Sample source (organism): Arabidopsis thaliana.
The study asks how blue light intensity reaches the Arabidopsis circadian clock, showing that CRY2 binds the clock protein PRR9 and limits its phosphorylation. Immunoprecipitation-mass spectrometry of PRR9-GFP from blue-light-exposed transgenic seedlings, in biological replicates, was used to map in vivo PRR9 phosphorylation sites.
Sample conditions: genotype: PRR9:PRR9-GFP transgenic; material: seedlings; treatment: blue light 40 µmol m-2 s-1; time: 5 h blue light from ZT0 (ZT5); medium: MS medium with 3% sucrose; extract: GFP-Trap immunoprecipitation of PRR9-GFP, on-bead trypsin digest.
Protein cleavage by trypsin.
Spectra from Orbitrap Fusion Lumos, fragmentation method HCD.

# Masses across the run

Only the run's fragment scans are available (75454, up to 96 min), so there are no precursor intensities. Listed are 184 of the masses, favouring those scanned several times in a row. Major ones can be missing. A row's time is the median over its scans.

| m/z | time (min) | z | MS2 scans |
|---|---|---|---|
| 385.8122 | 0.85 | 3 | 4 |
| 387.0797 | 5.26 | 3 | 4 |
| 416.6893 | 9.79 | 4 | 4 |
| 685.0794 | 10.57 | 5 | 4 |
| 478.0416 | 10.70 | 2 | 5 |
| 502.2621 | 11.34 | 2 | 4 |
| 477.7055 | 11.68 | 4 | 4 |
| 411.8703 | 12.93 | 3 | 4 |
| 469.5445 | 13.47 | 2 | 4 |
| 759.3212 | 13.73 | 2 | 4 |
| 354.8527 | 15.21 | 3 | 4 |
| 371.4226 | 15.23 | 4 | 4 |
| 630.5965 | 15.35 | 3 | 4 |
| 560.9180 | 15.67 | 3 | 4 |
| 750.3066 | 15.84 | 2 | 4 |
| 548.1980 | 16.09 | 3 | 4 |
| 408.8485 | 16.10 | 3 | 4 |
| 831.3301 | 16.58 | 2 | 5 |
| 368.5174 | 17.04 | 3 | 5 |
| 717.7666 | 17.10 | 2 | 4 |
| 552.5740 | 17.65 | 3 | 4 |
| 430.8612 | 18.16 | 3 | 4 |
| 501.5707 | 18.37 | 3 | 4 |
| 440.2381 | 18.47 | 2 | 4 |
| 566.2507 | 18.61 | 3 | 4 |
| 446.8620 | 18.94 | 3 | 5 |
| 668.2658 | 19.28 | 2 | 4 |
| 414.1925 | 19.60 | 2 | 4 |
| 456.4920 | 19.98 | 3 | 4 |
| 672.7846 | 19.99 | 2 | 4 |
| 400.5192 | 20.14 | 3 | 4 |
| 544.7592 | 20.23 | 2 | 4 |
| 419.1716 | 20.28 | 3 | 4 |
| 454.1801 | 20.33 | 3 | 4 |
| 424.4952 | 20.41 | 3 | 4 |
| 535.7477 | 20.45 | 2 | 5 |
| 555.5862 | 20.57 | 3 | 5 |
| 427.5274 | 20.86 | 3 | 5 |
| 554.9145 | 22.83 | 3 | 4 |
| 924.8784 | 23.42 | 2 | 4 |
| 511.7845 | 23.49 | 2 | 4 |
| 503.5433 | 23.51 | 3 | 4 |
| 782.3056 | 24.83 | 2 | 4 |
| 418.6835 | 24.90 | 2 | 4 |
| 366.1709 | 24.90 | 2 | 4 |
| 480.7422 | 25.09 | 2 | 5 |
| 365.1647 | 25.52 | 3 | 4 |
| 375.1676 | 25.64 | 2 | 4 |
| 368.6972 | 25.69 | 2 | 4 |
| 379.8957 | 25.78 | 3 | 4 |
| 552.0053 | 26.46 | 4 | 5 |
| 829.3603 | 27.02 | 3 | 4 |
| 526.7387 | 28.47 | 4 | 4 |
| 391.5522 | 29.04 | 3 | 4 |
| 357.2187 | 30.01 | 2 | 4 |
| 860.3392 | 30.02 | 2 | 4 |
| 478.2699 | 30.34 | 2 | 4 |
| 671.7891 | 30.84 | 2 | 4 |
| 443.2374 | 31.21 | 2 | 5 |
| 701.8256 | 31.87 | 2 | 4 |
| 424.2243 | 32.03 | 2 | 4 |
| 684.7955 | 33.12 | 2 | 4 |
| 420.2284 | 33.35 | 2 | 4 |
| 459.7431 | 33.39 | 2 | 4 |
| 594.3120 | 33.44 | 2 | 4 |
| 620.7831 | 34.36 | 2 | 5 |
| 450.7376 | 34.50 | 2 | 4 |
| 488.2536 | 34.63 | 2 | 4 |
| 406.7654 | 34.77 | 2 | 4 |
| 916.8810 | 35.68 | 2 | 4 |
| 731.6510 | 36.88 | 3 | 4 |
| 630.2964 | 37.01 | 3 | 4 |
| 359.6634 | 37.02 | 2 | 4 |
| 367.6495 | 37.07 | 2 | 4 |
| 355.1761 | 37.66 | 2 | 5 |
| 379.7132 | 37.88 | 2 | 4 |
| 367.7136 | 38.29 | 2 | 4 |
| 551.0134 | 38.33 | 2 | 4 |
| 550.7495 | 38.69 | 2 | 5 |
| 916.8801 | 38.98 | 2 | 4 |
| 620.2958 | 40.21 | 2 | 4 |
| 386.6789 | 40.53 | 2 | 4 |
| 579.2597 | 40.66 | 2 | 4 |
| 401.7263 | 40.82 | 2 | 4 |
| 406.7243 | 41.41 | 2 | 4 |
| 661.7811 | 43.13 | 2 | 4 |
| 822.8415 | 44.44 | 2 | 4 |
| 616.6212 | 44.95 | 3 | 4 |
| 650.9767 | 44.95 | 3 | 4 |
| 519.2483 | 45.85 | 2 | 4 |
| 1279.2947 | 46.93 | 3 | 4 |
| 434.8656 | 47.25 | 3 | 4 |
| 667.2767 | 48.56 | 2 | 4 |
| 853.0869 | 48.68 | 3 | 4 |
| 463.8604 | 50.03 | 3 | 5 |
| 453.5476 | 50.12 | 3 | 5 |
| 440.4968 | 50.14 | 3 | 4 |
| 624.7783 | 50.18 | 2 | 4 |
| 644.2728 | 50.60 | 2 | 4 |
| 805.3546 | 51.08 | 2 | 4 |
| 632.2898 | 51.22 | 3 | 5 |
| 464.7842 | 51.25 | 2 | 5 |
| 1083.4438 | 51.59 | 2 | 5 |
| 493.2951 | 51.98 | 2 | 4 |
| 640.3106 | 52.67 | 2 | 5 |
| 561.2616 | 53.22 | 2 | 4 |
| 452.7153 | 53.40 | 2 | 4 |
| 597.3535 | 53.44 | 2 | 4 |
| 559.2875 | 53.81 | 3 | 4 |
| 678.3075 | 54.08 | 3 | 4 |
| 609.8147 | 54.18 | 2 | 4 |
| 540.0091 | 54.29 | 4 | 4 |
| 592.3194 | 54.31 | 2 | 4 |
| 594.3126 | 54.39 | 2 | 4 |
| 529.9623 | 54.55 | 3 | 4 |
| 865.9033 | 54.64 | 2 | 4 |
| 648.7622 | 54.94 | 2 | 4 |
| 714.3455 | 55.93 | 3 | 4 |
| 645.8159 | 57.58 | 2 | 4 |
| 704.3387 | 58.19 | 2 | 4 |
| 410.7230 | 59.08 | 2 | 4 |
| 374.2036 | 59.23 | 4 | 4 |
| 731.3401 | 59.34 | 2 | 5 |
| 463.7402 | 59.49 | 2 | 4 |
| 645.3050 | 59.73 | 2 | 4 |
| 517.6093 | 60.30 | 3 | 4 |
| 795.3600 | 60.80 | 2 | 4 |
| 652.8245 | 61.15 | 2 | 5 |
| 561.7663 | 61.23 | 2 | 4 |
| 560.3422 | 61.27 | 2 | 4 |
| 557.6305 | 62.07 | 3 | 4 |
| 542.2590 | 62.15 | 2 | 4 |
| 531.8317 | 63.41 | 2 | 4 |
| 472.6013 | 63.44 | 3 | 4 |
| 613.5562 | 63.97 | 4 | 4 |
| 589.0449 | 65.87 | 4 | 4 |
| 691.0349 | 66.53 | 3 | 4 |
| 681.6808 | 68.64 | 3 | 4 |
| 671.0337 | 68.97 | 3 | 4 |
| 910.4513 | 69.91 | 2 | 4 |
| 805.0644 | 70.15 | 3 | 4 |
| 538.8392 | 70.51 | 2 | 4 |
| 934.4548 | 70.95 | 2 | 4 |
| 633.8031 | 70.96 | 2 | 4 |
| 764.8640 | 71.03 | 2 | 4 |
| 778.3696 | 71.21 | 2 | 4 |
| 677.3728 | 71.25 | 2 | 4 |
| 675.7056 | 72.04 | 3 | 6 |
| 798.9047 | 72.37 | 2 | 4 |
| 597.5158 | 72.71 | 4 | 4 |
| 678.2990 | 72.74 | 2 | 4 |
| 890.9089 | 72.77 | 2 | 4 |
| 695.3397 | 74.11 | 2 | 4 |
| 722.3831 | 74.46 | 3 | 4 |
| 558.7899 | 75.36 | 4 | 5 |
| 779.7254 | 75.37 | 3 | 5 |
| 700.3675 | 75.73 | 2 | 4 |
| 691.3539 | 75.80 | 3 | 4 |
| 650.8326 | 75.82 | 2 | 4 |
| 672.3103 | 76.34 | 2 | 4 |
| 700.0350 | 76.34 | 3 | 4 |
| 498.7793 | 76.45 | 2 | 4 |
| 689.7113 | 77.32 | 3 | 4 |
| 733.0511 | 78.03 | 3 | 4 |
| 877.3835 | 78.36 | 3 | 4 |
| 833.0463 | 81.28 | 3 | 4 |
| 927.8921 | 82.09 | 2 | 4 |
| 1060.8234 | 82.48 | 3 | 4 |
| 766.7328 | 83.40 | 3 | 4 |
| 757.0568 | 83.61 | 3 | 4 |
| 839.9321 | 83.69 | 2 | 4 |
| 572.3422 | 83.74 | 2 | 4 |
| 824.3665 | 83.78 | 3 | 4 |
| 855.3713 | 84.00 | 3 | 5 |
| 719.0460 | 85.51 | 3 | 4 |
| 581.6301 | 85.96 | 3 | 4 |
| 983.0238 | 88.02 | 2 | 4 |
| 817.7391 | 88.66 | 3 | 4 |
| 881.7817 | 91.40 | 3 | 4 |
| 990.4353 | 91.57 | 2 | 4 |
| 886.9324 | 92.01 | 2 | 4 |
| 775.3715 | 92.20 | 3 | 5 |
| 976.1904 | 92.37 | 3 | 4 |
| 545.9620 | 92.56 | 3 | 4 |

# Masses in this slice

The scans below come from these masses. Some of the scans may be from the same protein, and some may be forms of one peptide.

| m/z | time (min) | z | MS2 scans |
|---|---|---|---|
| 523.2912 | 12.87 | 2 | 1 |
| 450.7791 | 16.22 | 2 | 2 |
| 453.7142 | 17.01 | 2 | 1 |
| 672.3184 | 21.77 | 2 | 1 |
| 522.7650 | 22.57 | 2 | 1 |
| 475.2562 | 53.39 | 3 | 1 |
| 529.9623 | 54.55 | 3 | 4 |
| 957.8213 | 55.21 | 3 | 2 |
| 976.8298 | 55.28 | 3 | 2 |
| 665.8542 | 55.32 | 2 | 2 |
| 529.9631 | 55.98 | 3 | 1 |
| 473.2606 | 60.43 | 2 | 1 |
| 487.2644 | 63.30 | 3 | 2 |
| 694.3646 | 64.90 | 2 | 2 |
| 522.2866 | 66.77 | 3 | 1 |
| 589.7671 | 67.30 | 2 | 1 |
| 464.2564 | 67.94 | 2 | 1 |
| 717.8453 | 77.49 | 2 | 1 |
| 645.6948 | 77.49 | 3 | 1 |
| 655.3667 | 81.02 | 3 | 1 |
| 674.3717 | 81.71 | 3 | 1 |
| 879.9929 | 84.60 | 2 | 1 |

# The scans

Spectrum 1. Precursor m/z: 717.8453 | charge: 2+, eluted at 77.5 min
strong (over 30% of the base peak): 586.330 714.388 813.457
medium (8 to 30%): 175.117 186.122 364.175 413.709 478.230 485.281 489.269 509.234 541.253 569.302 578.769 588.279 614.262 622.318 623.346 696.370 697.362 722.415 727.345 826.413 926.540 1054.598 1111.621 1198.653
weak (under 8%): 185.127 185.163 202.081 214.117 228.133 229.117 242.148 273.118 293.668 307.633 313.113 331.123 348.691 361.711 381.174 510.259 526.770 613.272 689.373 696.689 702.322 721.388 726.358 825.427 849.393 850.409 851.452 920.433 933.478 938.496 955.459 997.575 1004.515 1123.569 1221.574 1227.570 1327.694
Fragment annotation: y5+ 588.28 | y6+ 702.32 | y7+ 849.39 | y8+ 920.43 | y11+ 1221.57 | b2+ 214.12 | a2+ 186.12
Proposed sequence: NVGPFAFNPSC[Carbamidomethyl]PK
ID confidence: 80%
Other possibilities: another sequence or form 20%
Source protein: Non-classical arabinogalactan protein 31 (AGP31, Q9FZA2), if the peptide is right

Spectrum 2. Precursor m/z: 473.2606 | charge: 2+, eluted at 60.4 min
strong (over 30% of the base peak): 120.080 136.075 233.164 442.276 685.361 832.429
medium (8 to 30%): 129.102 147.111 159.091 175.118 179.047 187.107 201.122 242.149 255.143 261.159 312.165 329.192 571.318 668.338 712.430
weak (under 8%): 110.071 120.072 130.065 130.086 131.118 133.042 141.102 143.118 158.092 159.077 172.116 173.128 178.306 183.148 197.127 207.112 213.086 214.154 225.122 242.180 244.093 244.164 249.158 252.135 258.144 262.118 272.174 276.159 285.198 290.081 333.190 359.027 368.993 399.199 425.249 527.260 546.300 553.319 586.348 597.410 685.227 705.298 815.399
Fragment annotation: y1+ 175.12 | y2+ 272.17 | y4+ 442.28 | y5+ 571.32 | y6+ 685.36 | y7+ 832.43 | b2+ 261.16 | y1-NH3+ 158.09 | y2-NH3+ 255.14 | y4-NH3+ 425.25 | y6-NH3+ 668.34 | y7-NH3+ 815.40 | a2+ 233.16 | NE internal 244.09 | FN internal 262.12 | imm. F 120.08
Proposed sequence: IFNEVAPR
ID confidence: 99%
Source protein: hypothetical protein (AT9943_LOCUS6633, A0A7G2E847)

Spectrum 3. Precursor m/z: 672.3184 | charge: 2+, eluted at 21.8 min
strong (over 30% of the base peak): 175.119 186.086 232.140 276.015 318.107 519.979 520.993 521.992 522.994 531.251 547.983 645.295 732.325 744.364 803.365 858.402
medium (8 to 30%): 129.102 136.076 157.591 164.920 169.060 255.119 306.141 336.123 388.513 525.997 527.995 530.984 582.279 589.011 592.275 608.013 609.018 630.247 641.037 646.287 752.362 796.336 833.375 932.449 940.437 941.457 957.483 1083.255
Fragment annotation: y1+ 175.12 | y2+ 232.14 | y5+ 531.25 | y6+ 645.30 | y7+ 744.36 | y8+ 858.40 | y9+ 957.48 | b2+ 186.09 | y9-NH3+ 940.44 | b2-NH3+ 169.06
Proposed sequence: GQSNVNVNPSDGR
ID confidence: 99%
Source protein: hypothetical protein (AT9943_LOCUS2334, A0A7G2DX04)

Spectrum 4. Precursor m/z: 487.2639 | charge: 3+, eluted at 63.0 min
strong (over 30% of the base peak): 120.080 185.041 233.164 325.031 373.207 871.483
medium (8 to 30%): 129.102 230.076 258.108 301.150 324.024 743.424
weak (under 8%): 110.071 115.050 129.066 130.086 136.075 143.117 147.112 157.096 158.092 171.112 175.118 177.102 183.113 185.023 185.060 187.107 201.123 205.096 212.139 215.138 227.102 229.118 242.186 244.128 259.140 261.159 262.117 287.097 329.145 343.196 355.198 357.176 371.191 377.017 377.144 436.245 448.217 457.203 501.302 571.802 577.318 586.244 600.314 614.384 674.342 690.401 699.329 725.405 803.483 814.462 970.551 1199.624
Fragment annotation: y1+ 147.11 | y3+ 373.21 | y3++ 187.11 | y4+ 501.30 | y5+ 614.38 | y6+ 743.42 | y7+ 814.46 | y8+ 871.48 | y8++ 436.25 | y9+ 970.55 | y11++ 571.80 | y12+ 1199.62 | y12++ 600.31 | b2+ 261.16 | y1-H2O+ 129.10 | y1-NH3+ 130.09 | y3-H2O+ 355.20 | a2+ 233.16 | GG internal 115.05 | GA internal 129.07 | VG internal 157.10 | FG-CO internal 177.10 | FG internal 205.10 | PE internal 227.10 | GGD internal 230.08 | LK internal 242.19 | GAE internal 258.11 | FGG internal 262.12 | GGDV internal 329.15 | VGAE internal 357.18 | GAEL internal 371.19 | FGGD internal 377.14 | imm. F 120.08
Proposed sequence: LFGGDVGAELKPEK
ID confidence: 99%
Source protein: Non-classical arabinogalactan protein 31 (AGP31, Q9FZA2)

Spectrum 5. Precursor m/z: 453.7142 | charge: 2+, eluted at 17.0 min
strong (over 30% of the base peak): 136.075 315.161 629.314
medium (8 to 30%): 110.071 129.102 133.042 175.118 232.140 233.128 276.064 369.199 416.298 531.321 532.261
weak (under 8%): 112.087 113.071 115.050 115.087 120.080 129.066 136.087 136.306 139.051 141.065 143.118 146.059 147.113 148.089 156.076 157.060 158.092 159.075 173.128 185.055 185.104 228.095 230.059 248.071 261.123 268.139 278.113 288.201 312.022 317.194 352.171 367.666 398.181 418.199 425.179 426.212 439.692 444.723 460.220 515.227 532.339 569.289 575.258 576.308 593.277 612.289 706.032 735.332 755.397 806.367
Fragment annotation: y1+ 175.12 | y2+ 232.14 | y3+ 369.20 | y4+ 532.26 | y5+ 629.31 | y5++ 315.16 | b2+ 115.05 | b3+ 278.11 | y1-NH3+ 158.09 | y3-NH3+ 352.17 | y5-NH3+ 612.29 | YP-CO internal 233.13 | YP internal 261.12 | PYH internal 398.18 | imm. H 110.07 | imm. R-NH3 112.09 | imm. Y 136.08
Proposed sequence: GGYPYHGR
ID confidence: 99%
Source protein: Large ribosomal subunit protein uL18c (RPL18, Q9SX68)

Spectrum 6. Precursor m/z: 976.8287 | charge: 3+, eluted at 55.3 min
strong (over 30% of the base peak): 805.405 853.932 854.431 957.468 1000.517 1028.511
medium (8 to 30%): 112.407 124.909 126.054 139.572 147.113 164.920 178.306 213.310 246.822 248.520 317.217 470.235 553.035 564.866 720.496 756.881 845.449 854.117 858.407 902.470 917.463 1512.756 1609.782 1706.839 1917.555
Fragment annotation: y1+ 147.11 | y3+ 317.22 | y15+ 1512.76 | y15++ 756.88 | y16+ 1609.78 | y16++ 805.41 | y17+ 1706.84 | y17++ 853.93 | y18++ 902.47 | b9+ 858.41 | b10+ 957.47 | b11+ 1028.51 | b10-H2O++ 470.24 | a11+ 1000.52 | y17++ M+1 854.43
Proposed sequence: [Carbamidomethyl]-RVDAGGASSVAPPPPPPTNVESGGEEVAVK
ID confidence: 35%
Other possibilities: another sequence or form 65%
Source protein: T1N15.25 (Q9LP61), if the peptide is right

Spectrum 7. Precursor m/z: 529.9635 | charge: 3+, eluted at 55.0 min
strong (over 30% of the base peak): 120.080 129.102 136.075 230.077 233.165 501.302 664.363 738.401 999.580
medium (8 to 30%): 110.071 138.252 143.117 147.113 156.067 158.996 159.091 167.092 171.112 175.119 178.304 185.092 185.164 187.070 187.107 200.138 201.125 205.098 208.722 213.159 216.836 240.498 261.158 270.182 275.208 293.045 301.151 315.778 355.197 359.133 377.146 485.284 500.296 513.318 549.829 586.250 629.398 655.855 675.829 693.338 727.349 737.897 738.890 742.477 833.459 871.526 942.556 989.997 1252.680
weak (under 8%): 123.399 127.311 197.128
Compared with scan 4, the neutral mass is about 128.10 Da heavier. Recurring here: scan 4's b2+ and y1+. Moved by the same mass: scan 4's y3+ to 501.30 (y4+ here), y4+ to 629.40 (y5+ here), y5+ to 742.48 (y6+ here), y6+ to 871.53 (y7+ here), y7+ to 942.56 (y8+ here).
Fragment annotation: y1+ 147.11 | y2+ 275.21 | y4+ 501.30 | y5+ 629.40 | y6+ 742.48 | y7+ 871.53 | y8+ 942.56 | y9+ 999.58 | y9++ 500.30 | y10++ 549.83 | y13++ 664.36 | y14++ 737.90 | b2+ 261.16 | y1-H2O+ 129.10 | y12-H2O+ 1252.68 | y13-NH3++ 655.86 | a2+ 233.17 | FG internal 205.10 | GGD internal 230.08 | KPE internal 355.20 | FGGD internal 377.15 | imm. F 120.08 | y14++ M+1 738.40
Proposed sequence: LFGGDVGAELKPEKK
ID confidence: 99%
Source protein: Non-classical arabinogalactan protein 31 (AGP31, Q9FZA2)

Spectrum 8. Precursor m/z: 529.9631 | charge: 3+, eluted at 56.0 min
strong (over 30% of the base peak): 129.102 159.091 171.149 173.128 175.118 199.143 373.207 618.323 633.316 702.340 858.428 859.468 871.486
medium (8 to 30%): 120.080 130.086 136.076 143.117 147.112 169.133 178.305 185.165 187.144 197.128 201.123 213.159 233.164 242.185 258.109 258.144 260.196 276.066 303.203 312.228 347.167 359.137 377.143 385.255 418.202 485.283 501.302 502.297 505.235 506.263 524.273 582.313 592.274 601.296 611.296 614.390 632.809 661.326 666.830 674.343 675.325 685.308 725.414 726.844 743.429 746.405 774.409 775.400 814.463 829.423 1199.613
Compared with scan 4, this peptide measures about 128.10 Da heavier. Recurring here: scan 4's y1+, y3+, y4+, y5+, y6+, y7+, y8+ and y12+.
Fragment annotation: y1+ 147.11 | y3+ 373.21 | y4+ 501.30 | y5+ 614.39 | y6+ 743.43 | y7+ 814.46 | y8+ 871.49 | y12+ 1199.61 | b2+ 242.19 | b6+ 618.32 | b8+ 774.41 | y1-H2O+ 129.10 | y1-NH3+ 130.09 | y2-H2O+ 258.14 | y6-H2O+ 725.41 | b5-H2O+ 485.28 | b6-NH3+ 601.30 | GAE internal 258.11 | FGGD internal 377.14 | imm. F 120.08
Proposed sequence: KLFGGDVGAELKPEK
ID confidence: 99%
Source protein: Non-classical arabinogalactan protein 31 (AGP31, Q9FZA2)

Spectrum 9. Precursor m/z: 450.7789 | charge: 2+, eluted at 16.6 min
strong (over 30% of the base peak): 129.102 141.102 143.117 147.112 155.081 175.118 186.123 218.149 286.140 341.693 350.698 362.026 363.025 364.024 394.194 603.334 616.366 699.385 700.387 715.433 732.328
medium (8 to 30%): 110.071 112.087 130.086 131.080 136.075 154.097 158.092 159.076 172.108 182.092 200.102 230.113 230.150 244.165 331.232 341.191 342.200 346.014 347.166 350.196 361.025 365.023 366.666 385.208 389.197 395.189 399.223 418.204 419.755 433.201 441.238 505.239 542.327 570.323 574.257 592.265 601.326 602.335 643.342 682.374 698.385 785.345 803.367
Fragment annotation: y1+ 147.11 | y2+ 218.15 | y3+ 331.23 | y6+ 616.37 | y7+ 715.43 | b1+ 186.12 | b5+ 570.32 | y1-H2O+ 129.10 | y1-NH3+ 130.09 | a5+ 542.33
Proposed sequence: [Carbamidomethyl]-KVGEVIAK
ID confidence: 85%
Other possibilities: another sequence or form 15%
Source protein: Large ribosomal subunit protein uL18c (RPL18, Q9SX68)

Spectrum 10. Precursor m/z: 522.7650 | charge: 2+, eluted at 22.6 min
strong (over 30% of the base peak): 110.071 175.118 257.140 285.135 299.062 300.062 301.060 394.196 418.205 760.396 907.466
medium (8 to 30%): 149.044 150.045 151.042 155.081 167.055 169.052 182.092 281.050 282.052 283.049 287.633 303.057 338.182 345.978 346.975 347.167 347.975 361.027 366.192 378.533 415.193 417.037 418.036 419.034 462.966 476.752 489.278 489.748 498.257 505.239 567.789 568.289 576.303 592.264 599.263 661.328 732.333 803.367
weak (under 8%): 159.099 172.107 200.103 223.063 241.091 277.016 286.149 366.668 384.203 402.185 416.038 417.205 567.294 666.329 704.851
Fragment annotation: y1+ 175.12 | y5+ 489.28 | y7+ 661.33 | y8+ 760.40 | y9+ 907.47 | b2+ 285.14 | b3+ 384.20 | b3-H2O+ 366.19 | a2+ 257.14 | imm. H 110.07
Proposed sequence: HFVGDGGTVR
ID confidence: 99%
Source protein: Glycosyl hydrolase family protein (BGLC1, A0A1P8BG25)

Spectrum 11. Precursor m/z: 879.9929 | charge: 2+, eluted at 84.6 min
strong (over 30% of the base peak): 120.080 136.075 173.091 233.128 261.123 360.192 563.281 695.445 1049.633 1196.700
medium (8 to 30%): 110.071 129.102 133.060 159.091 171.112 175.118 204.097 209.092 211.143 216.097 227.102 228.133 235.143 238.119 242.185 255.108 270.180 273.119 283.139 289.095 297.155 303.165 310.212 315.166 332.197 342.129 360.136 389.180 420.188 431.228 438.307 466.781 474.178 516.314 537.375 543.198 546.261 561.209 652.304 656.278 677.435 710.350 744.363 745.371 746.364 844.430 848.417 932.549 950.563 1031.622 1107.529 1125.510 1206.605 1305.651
Fragment annotation: y1+ 133.06 | y2+ 204.10 | y3+ 303.17 | y5+ 563.28 | y6+ 710.35 | b4+ 438.31 | b5+ 537.38 | b7+ 695.45 | b10+ 950.56 | b11+ 1049.63 | b12+ 1196.70 | b7-H2O+ 677.44 | b10-H2O+ 932.55 | b10-H2O++ 466.78 | b11-H2O+ 1031.62 | b11-H2O++ 516.31 | PIV internal 310.21 | PYV internal 360.19 | SVFP internal 431.23 | imm. F 120.08 | imm. Y 136.08
Proposed sequence: KPIVVSAPASVFPYVAN
ID confidence: 99%
Source protein: T1N15.25 (Q9LP61)

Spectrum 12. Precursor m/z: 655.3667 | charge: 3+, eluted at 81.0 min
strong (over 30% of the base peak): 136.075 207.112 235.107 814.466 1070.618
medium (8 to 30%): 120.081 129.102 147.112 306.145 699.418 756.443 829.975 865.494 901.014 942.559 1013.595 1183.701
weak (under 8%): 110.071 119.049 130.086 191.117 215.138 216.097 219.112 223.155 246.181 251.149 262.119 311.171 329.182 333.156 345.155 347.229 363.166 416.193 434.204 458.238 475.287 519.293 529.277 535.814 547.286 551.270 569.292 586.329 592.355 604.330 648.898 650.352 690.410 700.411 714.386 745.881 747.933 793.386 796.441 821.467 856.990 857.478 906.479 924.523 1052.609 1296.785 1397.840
Fragment annotation: y1+ 147.11 | y2+ 246.18 | y3+ 347.23 | y5+ 475.29 | y6+ 604.33 | y8+ 814.47 | y9+ 942.56 | y10+ 1013.60 | y11+ 1070.62 | y11++ 535.81 | y12+ 1183.70 | y12++ 592.36 | y13+ 1296.79 | y13++ 648.90 | y14+ 1397.84 | y14++ 699.42 | y15++ 756.44 | y16++ 829.98 | y17++ 865.49 | y18++ 901.01 | b2+ 235.11 | b3+ 306.15 | y1-H2O+ 129.10 | y1-NH3+ 130.09 | y11-H2O+ 1052.61 | y14-H2O++ 690.41 | y15-NH3++ 747.93 | y16-NH3++ 821.47 | a2+ 207.11 | AF-CO internal 191.12 | TL internal 215.14 | NT internal 216.10 | AF internal 219.11 | FN internal 262.12 | NTL-H2O internal 311.17 | NTL internal 329.18 | AFN internal 333.16 | FNT-H2O internal 345.16 | FNT internal 363.17 | AFNT internal 434.20 | PIEGAT internal 569.29 | imm. F 120.08 | imm. Y 136.08
Proposed sequence: YAAFNTLLGAKPIEGATVK
ID confidence: 99%
Source protein: Non-classical arabinogalactan protein 31 (AGP31, Q9FZA2)

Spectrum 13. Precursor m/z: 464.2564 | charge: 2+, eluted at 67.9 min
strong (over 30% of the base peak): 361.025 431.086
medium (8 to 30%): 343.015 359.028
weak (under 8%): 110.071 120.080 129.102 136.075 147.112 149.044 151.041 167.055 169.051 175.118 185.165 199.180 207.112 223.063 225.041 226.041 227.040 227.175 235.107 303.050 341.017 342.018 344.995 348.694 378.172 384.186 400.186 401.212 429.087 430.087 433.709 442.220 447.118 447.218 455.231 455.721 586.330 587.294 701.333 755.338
Fragment annotation: y1+ 175.12 | y3+ 401.21 | y4+ 587.29 | y5+ 701.33 | b2+ 227.18 | y3-NH3+ 384.19 | a2+ 199.18
Proposed sequence: LLNWPER
ID confidence: 90%
Source protein: Nuclear pore complex protein NUP85 (NUP85, Q8RXH2)

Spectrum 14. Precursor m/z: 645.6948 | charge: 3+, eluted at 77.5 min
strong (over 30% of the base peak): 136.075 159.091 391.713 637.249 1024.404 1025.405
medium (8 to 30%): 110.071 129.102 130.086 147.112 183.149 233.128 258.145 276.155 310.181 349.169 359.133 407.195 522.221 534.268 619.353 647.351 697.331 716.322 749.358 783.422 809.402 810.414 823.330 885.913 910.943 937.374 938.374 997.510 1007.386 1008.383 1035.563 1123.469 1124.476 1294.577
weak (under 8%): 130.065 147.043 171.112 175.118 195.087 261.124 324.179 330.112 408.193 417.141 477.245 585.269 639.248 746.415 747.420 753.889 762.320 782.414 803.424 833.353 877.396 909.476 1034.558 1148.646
Fragment annotation: y1+ 147.11 | y8+ 803.42 | y10+ 997.51 | y1-H2O+ 129.10 | y1-NH3+ 130.09 | imm. H 110.07
Proposed sequence: KLELQNLVGHAVSDANVK
ID confidence: 60%
Other possibilities: another sequence or form 40%
Source protein: DExH-box ATP-dependent RNA helicase DExH14 (BRR2C, Q9FNQ1), if the peptide is right
Looks chimeric with: YPIEHGIVSNWDDMEK (3+, m/z 644.96): b2+ 261.12 | y2+ 276.16 | y3+ 407.20 | y4+ 522.22 | y5+ 637.25 | b6+ 697.33 | b7+ 810.41 | y6+ 823.33 | y7+ 937.37 | y8+ 1024.40 | y9+ 1123.47

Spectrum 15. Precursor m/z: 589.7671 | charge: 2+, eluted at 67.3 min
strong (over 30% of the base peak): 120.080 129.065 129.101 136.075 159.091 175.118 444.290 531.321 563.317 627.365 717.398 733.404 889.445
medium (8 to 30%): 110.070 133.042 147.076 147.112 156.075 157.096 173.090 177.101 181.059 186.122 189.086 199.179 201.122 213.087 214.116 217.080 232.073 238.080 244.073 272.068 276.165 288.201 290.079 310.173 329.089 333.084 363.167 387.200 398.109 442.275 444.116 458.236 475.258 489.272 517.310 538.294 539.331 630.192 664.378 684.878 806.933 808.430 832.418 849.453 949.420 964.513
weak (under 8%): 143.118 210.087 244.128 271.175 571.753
Fragment annotation: y1+ 175.12 | y2+ 288.20 | y4+ 444.29 | y5+ 531.32 | y6+ 717.40 | y7+ 832.42 | y8+ 889.45 | b2+ 290.08 | y2-NH3+ 271.18 | b2-H2O+ 272.07 | b3-H2O+ 329.09 | b4-H2O+ 444.12 | b5-H2O+ 630.19 | SGV internal 244.13 | C[Carbamidomethyl]GD internal 333.08 | imm. C(cam) 133.04 | imm. W 159.09
Proposed sequence: EC[Carbamidomethyl]GDWSGVLR
ID confidence: 99%
Source protein: Elongator complex protein 1 (ELP1, Q9FNA4)

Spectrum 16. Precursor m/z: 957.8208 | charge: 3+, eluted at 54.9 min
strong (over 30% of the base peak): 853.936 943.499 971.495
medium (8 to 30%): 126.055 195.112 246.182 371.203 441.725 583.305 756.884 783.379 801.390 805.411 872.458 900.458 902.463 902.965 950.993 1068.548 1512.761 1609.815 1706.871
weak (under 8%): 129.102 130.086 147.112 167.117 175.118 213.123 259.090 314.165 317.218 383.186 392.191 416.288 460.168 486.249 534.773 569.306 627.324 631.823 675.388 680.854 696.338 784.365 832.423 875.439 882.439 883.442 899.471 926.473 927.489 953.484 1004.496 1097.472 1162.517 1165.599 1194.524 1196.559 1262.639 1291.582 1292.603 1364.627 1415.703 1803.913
Fragment annotation: y1+ 147.11 | y2+ 246.18 | y3+ 317.22 | y4+ 416.29 | y9+ 875.44 | y10+ 1004.50 | y14+ 1415.70 | y15+ 1512.76 | y15++ 756.88 | y16+ 1609.82 | y16++ 805.41 | y17+ 1706.87 | y17++ 853.94 | y18+ 1803.91 | y18++ 902.46 | y19++ 950.99 | b3+ 371.20 | b7+ 627.32 | b7++ 314.17 | b9+ 801.39 | b10+ 900.46 | b11+ 971.50 | b11++ 486.25 | b12+ 1068.55 | b12++ 534.77 | b13+ 1165.60 | b13++ 583.31 | b14+ 1262.64 | b14++ 631.82 | y1-H2O+ 129.10 | y1-NH3+ 130.09 | b8-H2O+ 696.34 | b9-H2O+ 783.38 | b9-NH3+ 784.37 | b9-H2O++ 392.19 | b10-H2O+ 882.44 | b10-NH3+ 883.44 | b10-H2O++ 441.73 | b11-H2O+ 953.48 | a10+ 872.46 | a11+ 943.50 | PP-CO internal 167.12 | PP internal 195.11 | y18++ M+1 902.97
Proposed sequence: RVDAGGASSVAPPPPPPTNVESGGEEVAVK
ID confidence: 99%
Source protein: T1N15.25 (Q9LP61)

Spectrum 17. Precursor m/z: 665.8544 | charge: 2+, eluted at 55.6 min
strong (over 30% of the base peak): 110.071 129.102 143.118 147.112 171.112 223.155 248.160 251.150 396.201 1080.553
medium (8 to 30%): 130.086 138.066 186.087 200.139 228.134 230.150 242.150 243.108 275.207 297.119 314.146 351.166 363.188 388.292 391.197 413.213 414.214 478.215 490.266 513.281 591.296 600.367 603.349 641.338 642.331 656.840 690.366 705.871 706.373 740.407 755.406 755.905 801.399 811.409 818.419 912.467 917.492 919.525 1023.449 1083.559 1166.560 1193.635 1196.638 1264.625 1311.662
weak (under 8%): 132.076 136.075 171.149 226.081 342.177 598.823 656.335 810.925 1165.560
Fragment annotation: y1+ 147.11 | y2+ 248.16 | y3+ 363.19 | y4+ 478.22 | y5+ 591.30 | y6+ 690.37 | y7+ 818.42 | y8+ 917.49 | y9+ 1080.55 | y10+ 1193.64 | b2+ 251.15 | b3+ 414.21 | b4+ 513.28 | b5+ 641.34 | b6+ 740.41 | y1-H2O+ 129.10 | y1-NH3+ 130.09 | y2-H2O+ 230.15 | y7-NH3+ 801.40 | b3-H2O+ 396.20 | a2+ 223.16 | p-H2O++ 656.84 | VQ-CO internal 200.14 | VQ internal 228.13 | YVQ internal 391.20 | YVQV internal 490.27 | imm. H 110.07 | imm. Y 136.08
Proposed sequence: HLYVQVIDDTK
ID confidence: 99%
Source protein: Large ribosomal subunit protein uL18c (RPL18, Q9SX68)

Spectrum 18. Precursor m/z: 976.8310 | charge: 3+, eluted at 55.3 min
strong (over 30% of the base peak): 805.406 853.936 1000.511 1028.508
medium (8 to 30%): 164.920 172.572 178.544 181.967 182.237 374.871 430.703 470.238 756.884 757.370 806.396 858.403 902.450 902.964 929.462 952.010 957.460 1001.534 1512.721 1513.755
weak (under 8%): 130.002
Fragment annotation: y15++ 756.88 | y16++ 805.41 | y17++ 853.94 | y18++ 902.45 | b9+ 858.40 | b10+ 957.46 | b11+ 1028.51 | b16+ 1513.76 | b10-H2O++ 470.24 | a11+ 1000.51
Proposed sequence: [Carbamidomethyl]-RVDAGGASSVAPPPPPPTNVESGGEEVAVK
ID confidence: 35%
Other possibilities: another sequence or form 65%
Source protein: T1N15.25 (Q9LP61), if the peptide is right

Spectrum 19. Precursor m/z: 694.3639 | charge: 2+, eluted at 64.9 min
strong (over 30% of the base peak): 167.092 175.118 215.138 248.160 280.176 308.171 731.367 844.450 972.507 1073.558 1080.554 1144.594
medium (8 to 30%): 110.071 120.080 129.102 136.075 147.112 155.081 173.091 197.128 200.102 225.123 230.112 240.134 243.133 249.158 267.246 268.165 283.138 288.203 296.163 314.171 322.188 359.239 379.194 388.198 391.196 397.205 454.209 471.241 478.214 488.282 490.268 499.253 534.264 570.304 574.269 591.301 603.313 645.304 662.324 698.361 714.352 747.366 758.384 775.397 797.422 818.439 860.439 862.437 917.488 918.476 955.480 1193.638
Fragment annotation: y1+ 147.11 | y2+ 248.16 | y4+ 478.21 | y5+ 591.30 | y8+ 917.49 | y9+ 1080.55 | y10+ 1193.64 | b2+ 308.17 | b3+ 471.24 | b4+ 570.30 | b5+ 698.36 | b6+ 797.42 | y1-H2O+ 129.10 | y5-NH3+ 574.27 | a1+ 167.09 | a2+ 280.18 | YVQ internal 391.20 | YVQV internal 490.27 | imm. H 110.07 | imm. Y 136.08
Proposed sequence: H[Carbamidomethyl]LYVQVIDDTK
ID confidence: 45%
Other possibilities: [Carbamidomethyl]-HLYVQVIDDTK 45%
Same sequence; the site is what is uncertain.
Source protein: Large ribosomal subunit protein uL18c (RPL18, Q9SX68)
Looks chimeric with: ELATQIQDEALR (2+, m/z 693.86): y1+ 175.12 | b2+ 243.13 | y2+ 288.20 | b3+ 314.17 | y3+ 359.24 | y4+ 488.28 | y5+ 603.31 | y6+ 731.37 | y7+ 844.45 | y8+ 972.51 | y9+ 1073.56 | y10+ 1144.59

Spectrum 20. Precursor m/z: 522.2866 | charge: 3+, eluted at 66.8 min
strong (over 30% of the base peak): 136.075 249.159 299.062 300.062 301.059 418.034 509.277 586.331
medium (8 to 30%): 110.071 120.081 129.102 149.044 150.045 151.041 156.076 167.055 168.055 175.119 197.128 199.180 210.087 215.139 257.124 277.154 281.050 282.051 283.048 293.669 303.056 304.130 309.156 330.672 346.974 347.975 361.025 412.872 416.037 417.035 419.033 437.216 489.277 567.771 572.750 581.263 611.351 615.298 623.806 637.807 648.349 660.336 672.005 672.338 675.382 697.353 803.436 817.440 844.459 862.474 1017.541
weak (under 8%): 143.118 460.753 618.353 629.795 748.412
Fragment annotation: y1+ 156.08 | y2+ 257.12 | y6+ 611.35 | y7+ 748.41 | y9++ 460.75 | y10+ 1017.54 | y10++ 509.28 | b2+ 277.15 | b8+ 817.44 | a2+ 249.16 | imm. H 110.07 | imm. Y 136.08
Proposed sequence: IYTGIPTAHGALLTH
ID confidence: 80%
Other possibilities: another sequence or form 20%
Source protein: T1N15.25 (Q9LP61), if the peptide is right

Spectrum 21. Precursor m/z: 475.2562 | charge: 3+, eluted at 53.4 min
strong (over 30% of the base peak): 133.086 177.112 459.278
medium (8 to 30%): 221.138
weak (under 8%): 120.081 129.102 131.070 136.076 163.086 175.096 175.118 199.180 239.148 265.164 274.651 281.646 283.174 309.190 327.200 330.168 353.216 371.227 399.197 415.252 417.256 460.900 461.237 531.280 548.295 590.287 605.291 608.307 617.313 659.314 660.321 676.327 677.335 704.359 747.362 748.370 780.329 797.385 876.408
Fragment annotation: y1+ 175.12 | y4+ 531.28 | y5+ 660.32 | y6+ 797.39 | y6++ 399.20 | y10-H2O++ 590.29 | a2+ 199.18
Proposed sequence: ILEGTLHEDLQR
ID confidence: 90%
Source protein: hypothetical protein (AT9943_LOCUS2334, A0A7G2DX04)

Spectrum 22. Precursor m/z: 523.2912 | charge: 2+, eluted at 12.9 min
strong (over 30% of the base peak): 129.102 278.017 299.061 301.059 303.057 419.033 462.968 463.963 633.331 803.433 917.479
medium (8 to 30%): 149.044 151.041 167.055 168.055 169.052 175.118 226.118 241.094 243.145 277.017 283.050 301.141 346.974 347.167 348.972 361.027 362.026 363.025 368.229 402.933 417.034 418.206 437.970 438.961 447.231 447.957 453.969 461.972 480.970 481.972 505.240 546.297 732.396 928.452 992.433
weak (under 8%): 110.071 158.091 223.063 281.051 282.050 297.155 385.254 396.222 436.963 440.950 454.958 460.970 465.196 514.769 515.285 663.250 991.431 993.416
Fragment annotation: y1+ 175.12 | y5+ 447.23 | y6+ 546.30 | y7+ 633.33 | y8+ 732.40 | y9+ 803.43 | y10+ 917.48 | b2+ 243.15 | y1-NH3+ 158.09 | b2-NH3+ 226.12 | b3-NH3+ 297.16 | b4-NH3+ 396.22 | p-NH3++ 514.77
Proposed sequence: KNAVSVGASGR
ID confidence: 99%
Source protein: T1N15.25 (Q9LP61)

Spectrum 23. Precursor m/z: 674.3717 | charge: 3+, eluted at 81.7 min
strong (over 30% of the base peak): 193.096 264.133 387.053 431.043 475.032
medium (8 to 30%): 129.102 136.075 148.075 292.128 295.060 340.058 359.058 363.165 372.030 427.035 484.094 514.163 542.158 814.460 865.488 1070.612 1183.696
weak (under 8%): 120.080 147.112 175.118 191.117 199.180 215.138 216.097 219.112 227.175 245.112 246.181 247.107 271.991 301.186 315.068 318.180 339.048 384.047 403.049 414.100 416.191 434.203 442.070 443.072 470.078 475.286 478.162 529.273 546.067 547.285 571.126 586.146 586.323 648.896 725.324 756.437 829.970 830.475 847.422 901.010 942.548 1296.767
Compared with scan 12, this peptide measures about 57.02 Da heavier. The peaks in common include that scan's y11+, y12+, y13+, y13++, y15++, y16++, y17++ and y18++. Moved by the same mass: scan 12's b2+ to 292.13, b3+ to 363.17.
Fragment annotation: y1+ 147.11 | y2+ 246.18 | y5+ 475.29 | y8+ 814.46 | y9+ 942.55 | y11+ 1070.61 | y12+ 1183.70 | y13+ 1296.77 | y13++ 648.90 | y15++ 756.44 | y16++ 829.97 | y17++ 865.49 | y18++ 901.01 | b2+ 292.13 | b3+ 363.17 | b6+ 725.32 | y1-H2O+ 129.10 | y6-H2O+ 586.32 | a1+ 193.10 | a2+ 264.13 | AFNT internal 434.20 | imm. F 120.08 | imm. Y 136.08 | y16++ M+1 830.48
Proposed sequence: [Carbamidomethyl]-YAAFNTLLGAKPIEGATVK
ID confidence: 85%
Other possibilities: another sequence or form 15%
Source protein: Non-classical arabinogalactan protein 31 (AGP31, Q9FZA2)

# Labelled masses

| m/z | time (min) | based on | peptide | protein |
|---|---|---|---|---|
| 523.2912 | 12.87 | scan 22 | KNAVSVGASGR | T1N15.25 (Q9LP61) |
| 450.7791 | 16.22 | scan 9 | [Carbamidomethyl]-KVGEVIAK | RPL18 |
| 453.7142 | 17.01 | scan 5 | GGYPYHGR | RPL18 |
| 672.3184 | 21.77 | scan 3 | GQSNVNVNPSDGR | hypothetical protein (A0A7G2DX04) |
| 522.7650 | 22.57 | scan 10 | HFVGDGGTVR | BGLC1 |
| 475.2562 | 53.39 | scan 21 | ILEGTLHEDLQR | hypothetical protein (A0A7G2DX04) |
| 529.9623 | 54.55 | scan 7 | LFGGDVGAELKPEKK | AGP31 |
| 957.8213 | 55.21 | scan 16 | RVDAGGASSVAPPPPPPTNVESGGEEVAVK | T1N15.25 (Q9LP61) |
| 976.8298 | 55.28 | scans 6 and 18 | [Carbamidomethyl]-RVDAGGASSVAPPPPPPTNVESGGEEVAVK (only a guess) | T1N15.25 (Q9LP61), if the peptide is right |
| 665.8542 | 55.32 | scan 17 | HLYVQVIDDTK | RPL18 |
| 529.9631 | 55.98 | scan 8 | KLFGGDVGAELKPEK | AGP31 |
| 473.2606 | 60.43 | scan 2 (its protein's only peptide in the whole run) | IFNEVAPR | hypothetical protein (A0A7G2E847) (rests on one peptide) |
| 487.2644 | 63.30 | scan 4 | LFGGDVGAELKPEK | AGP31 |
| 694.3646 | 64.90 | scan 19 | H[Carbamidomethyl]LYVQVIDDTK (site uncertain) | RPL18 |
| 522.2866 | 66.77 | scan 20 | IYTGIPTAHGALLTH (uncertain) | T1N15.25 (Q9LP61), if the peptide is right |
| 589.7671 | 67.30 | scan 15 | EC[Carbamidomethyl]GDWSGVLR | ELP1 |
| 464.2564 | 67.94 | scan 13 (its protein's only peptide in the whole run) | LLNWPER | NUP85 (rests on one peptide) |
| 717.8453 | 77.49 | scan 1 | NVGPFAFNPSC[Carbamidomethyl]PK (uncertain) | AGP31, if the peptide is right |
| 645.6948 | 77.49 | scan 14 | KLELQNLVGHAVSDANVK (uncertain) | BRR2C, if the peptide is right |
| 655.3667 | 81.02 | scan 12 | YAAFNTLLGAKPIEGATVK | AGP31 |
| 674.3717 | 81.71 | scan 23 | [Carbamidomethyl]-YAAFNTLLGAKPIEGATVK | AGP31 |
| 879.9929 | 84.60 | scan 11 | KPIVVSAPASVFPYVAN | T1N15.25 (Q9LP61) |

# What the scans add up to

- Scans 3 and 21: 2 peptides of hypothetical protein (AT9943_LOCUS2334, A0A7G2DX04). These scans cover residues 1664-1675 and 1883-1895 of its 1973 residues.
- Scans 4, 7, 8, 12 and 23: 4 peptides of Non-classical arabinogalactan protein 31 (AGP31, Q9FZA2). These scans cover residues 243-261 and 315-330 of its 359 residues. Scan 1 may belong here too.
- Scans 5, 9, 17 and 19: 3 peptides of Large ribosomal subunit protein uL18c (RPL18, Q9SX68). These scans cover residues 85-95, 126-133 and 148-155 of its 170 residues.
- Scans 11, 16 and 22: 3 peptides of T1N15.25 (Q9LP61). These scans cover residues 401-417, 428-457 and 493-503 of its 594 residues. Scans 6, 18 and 20 may belong here too.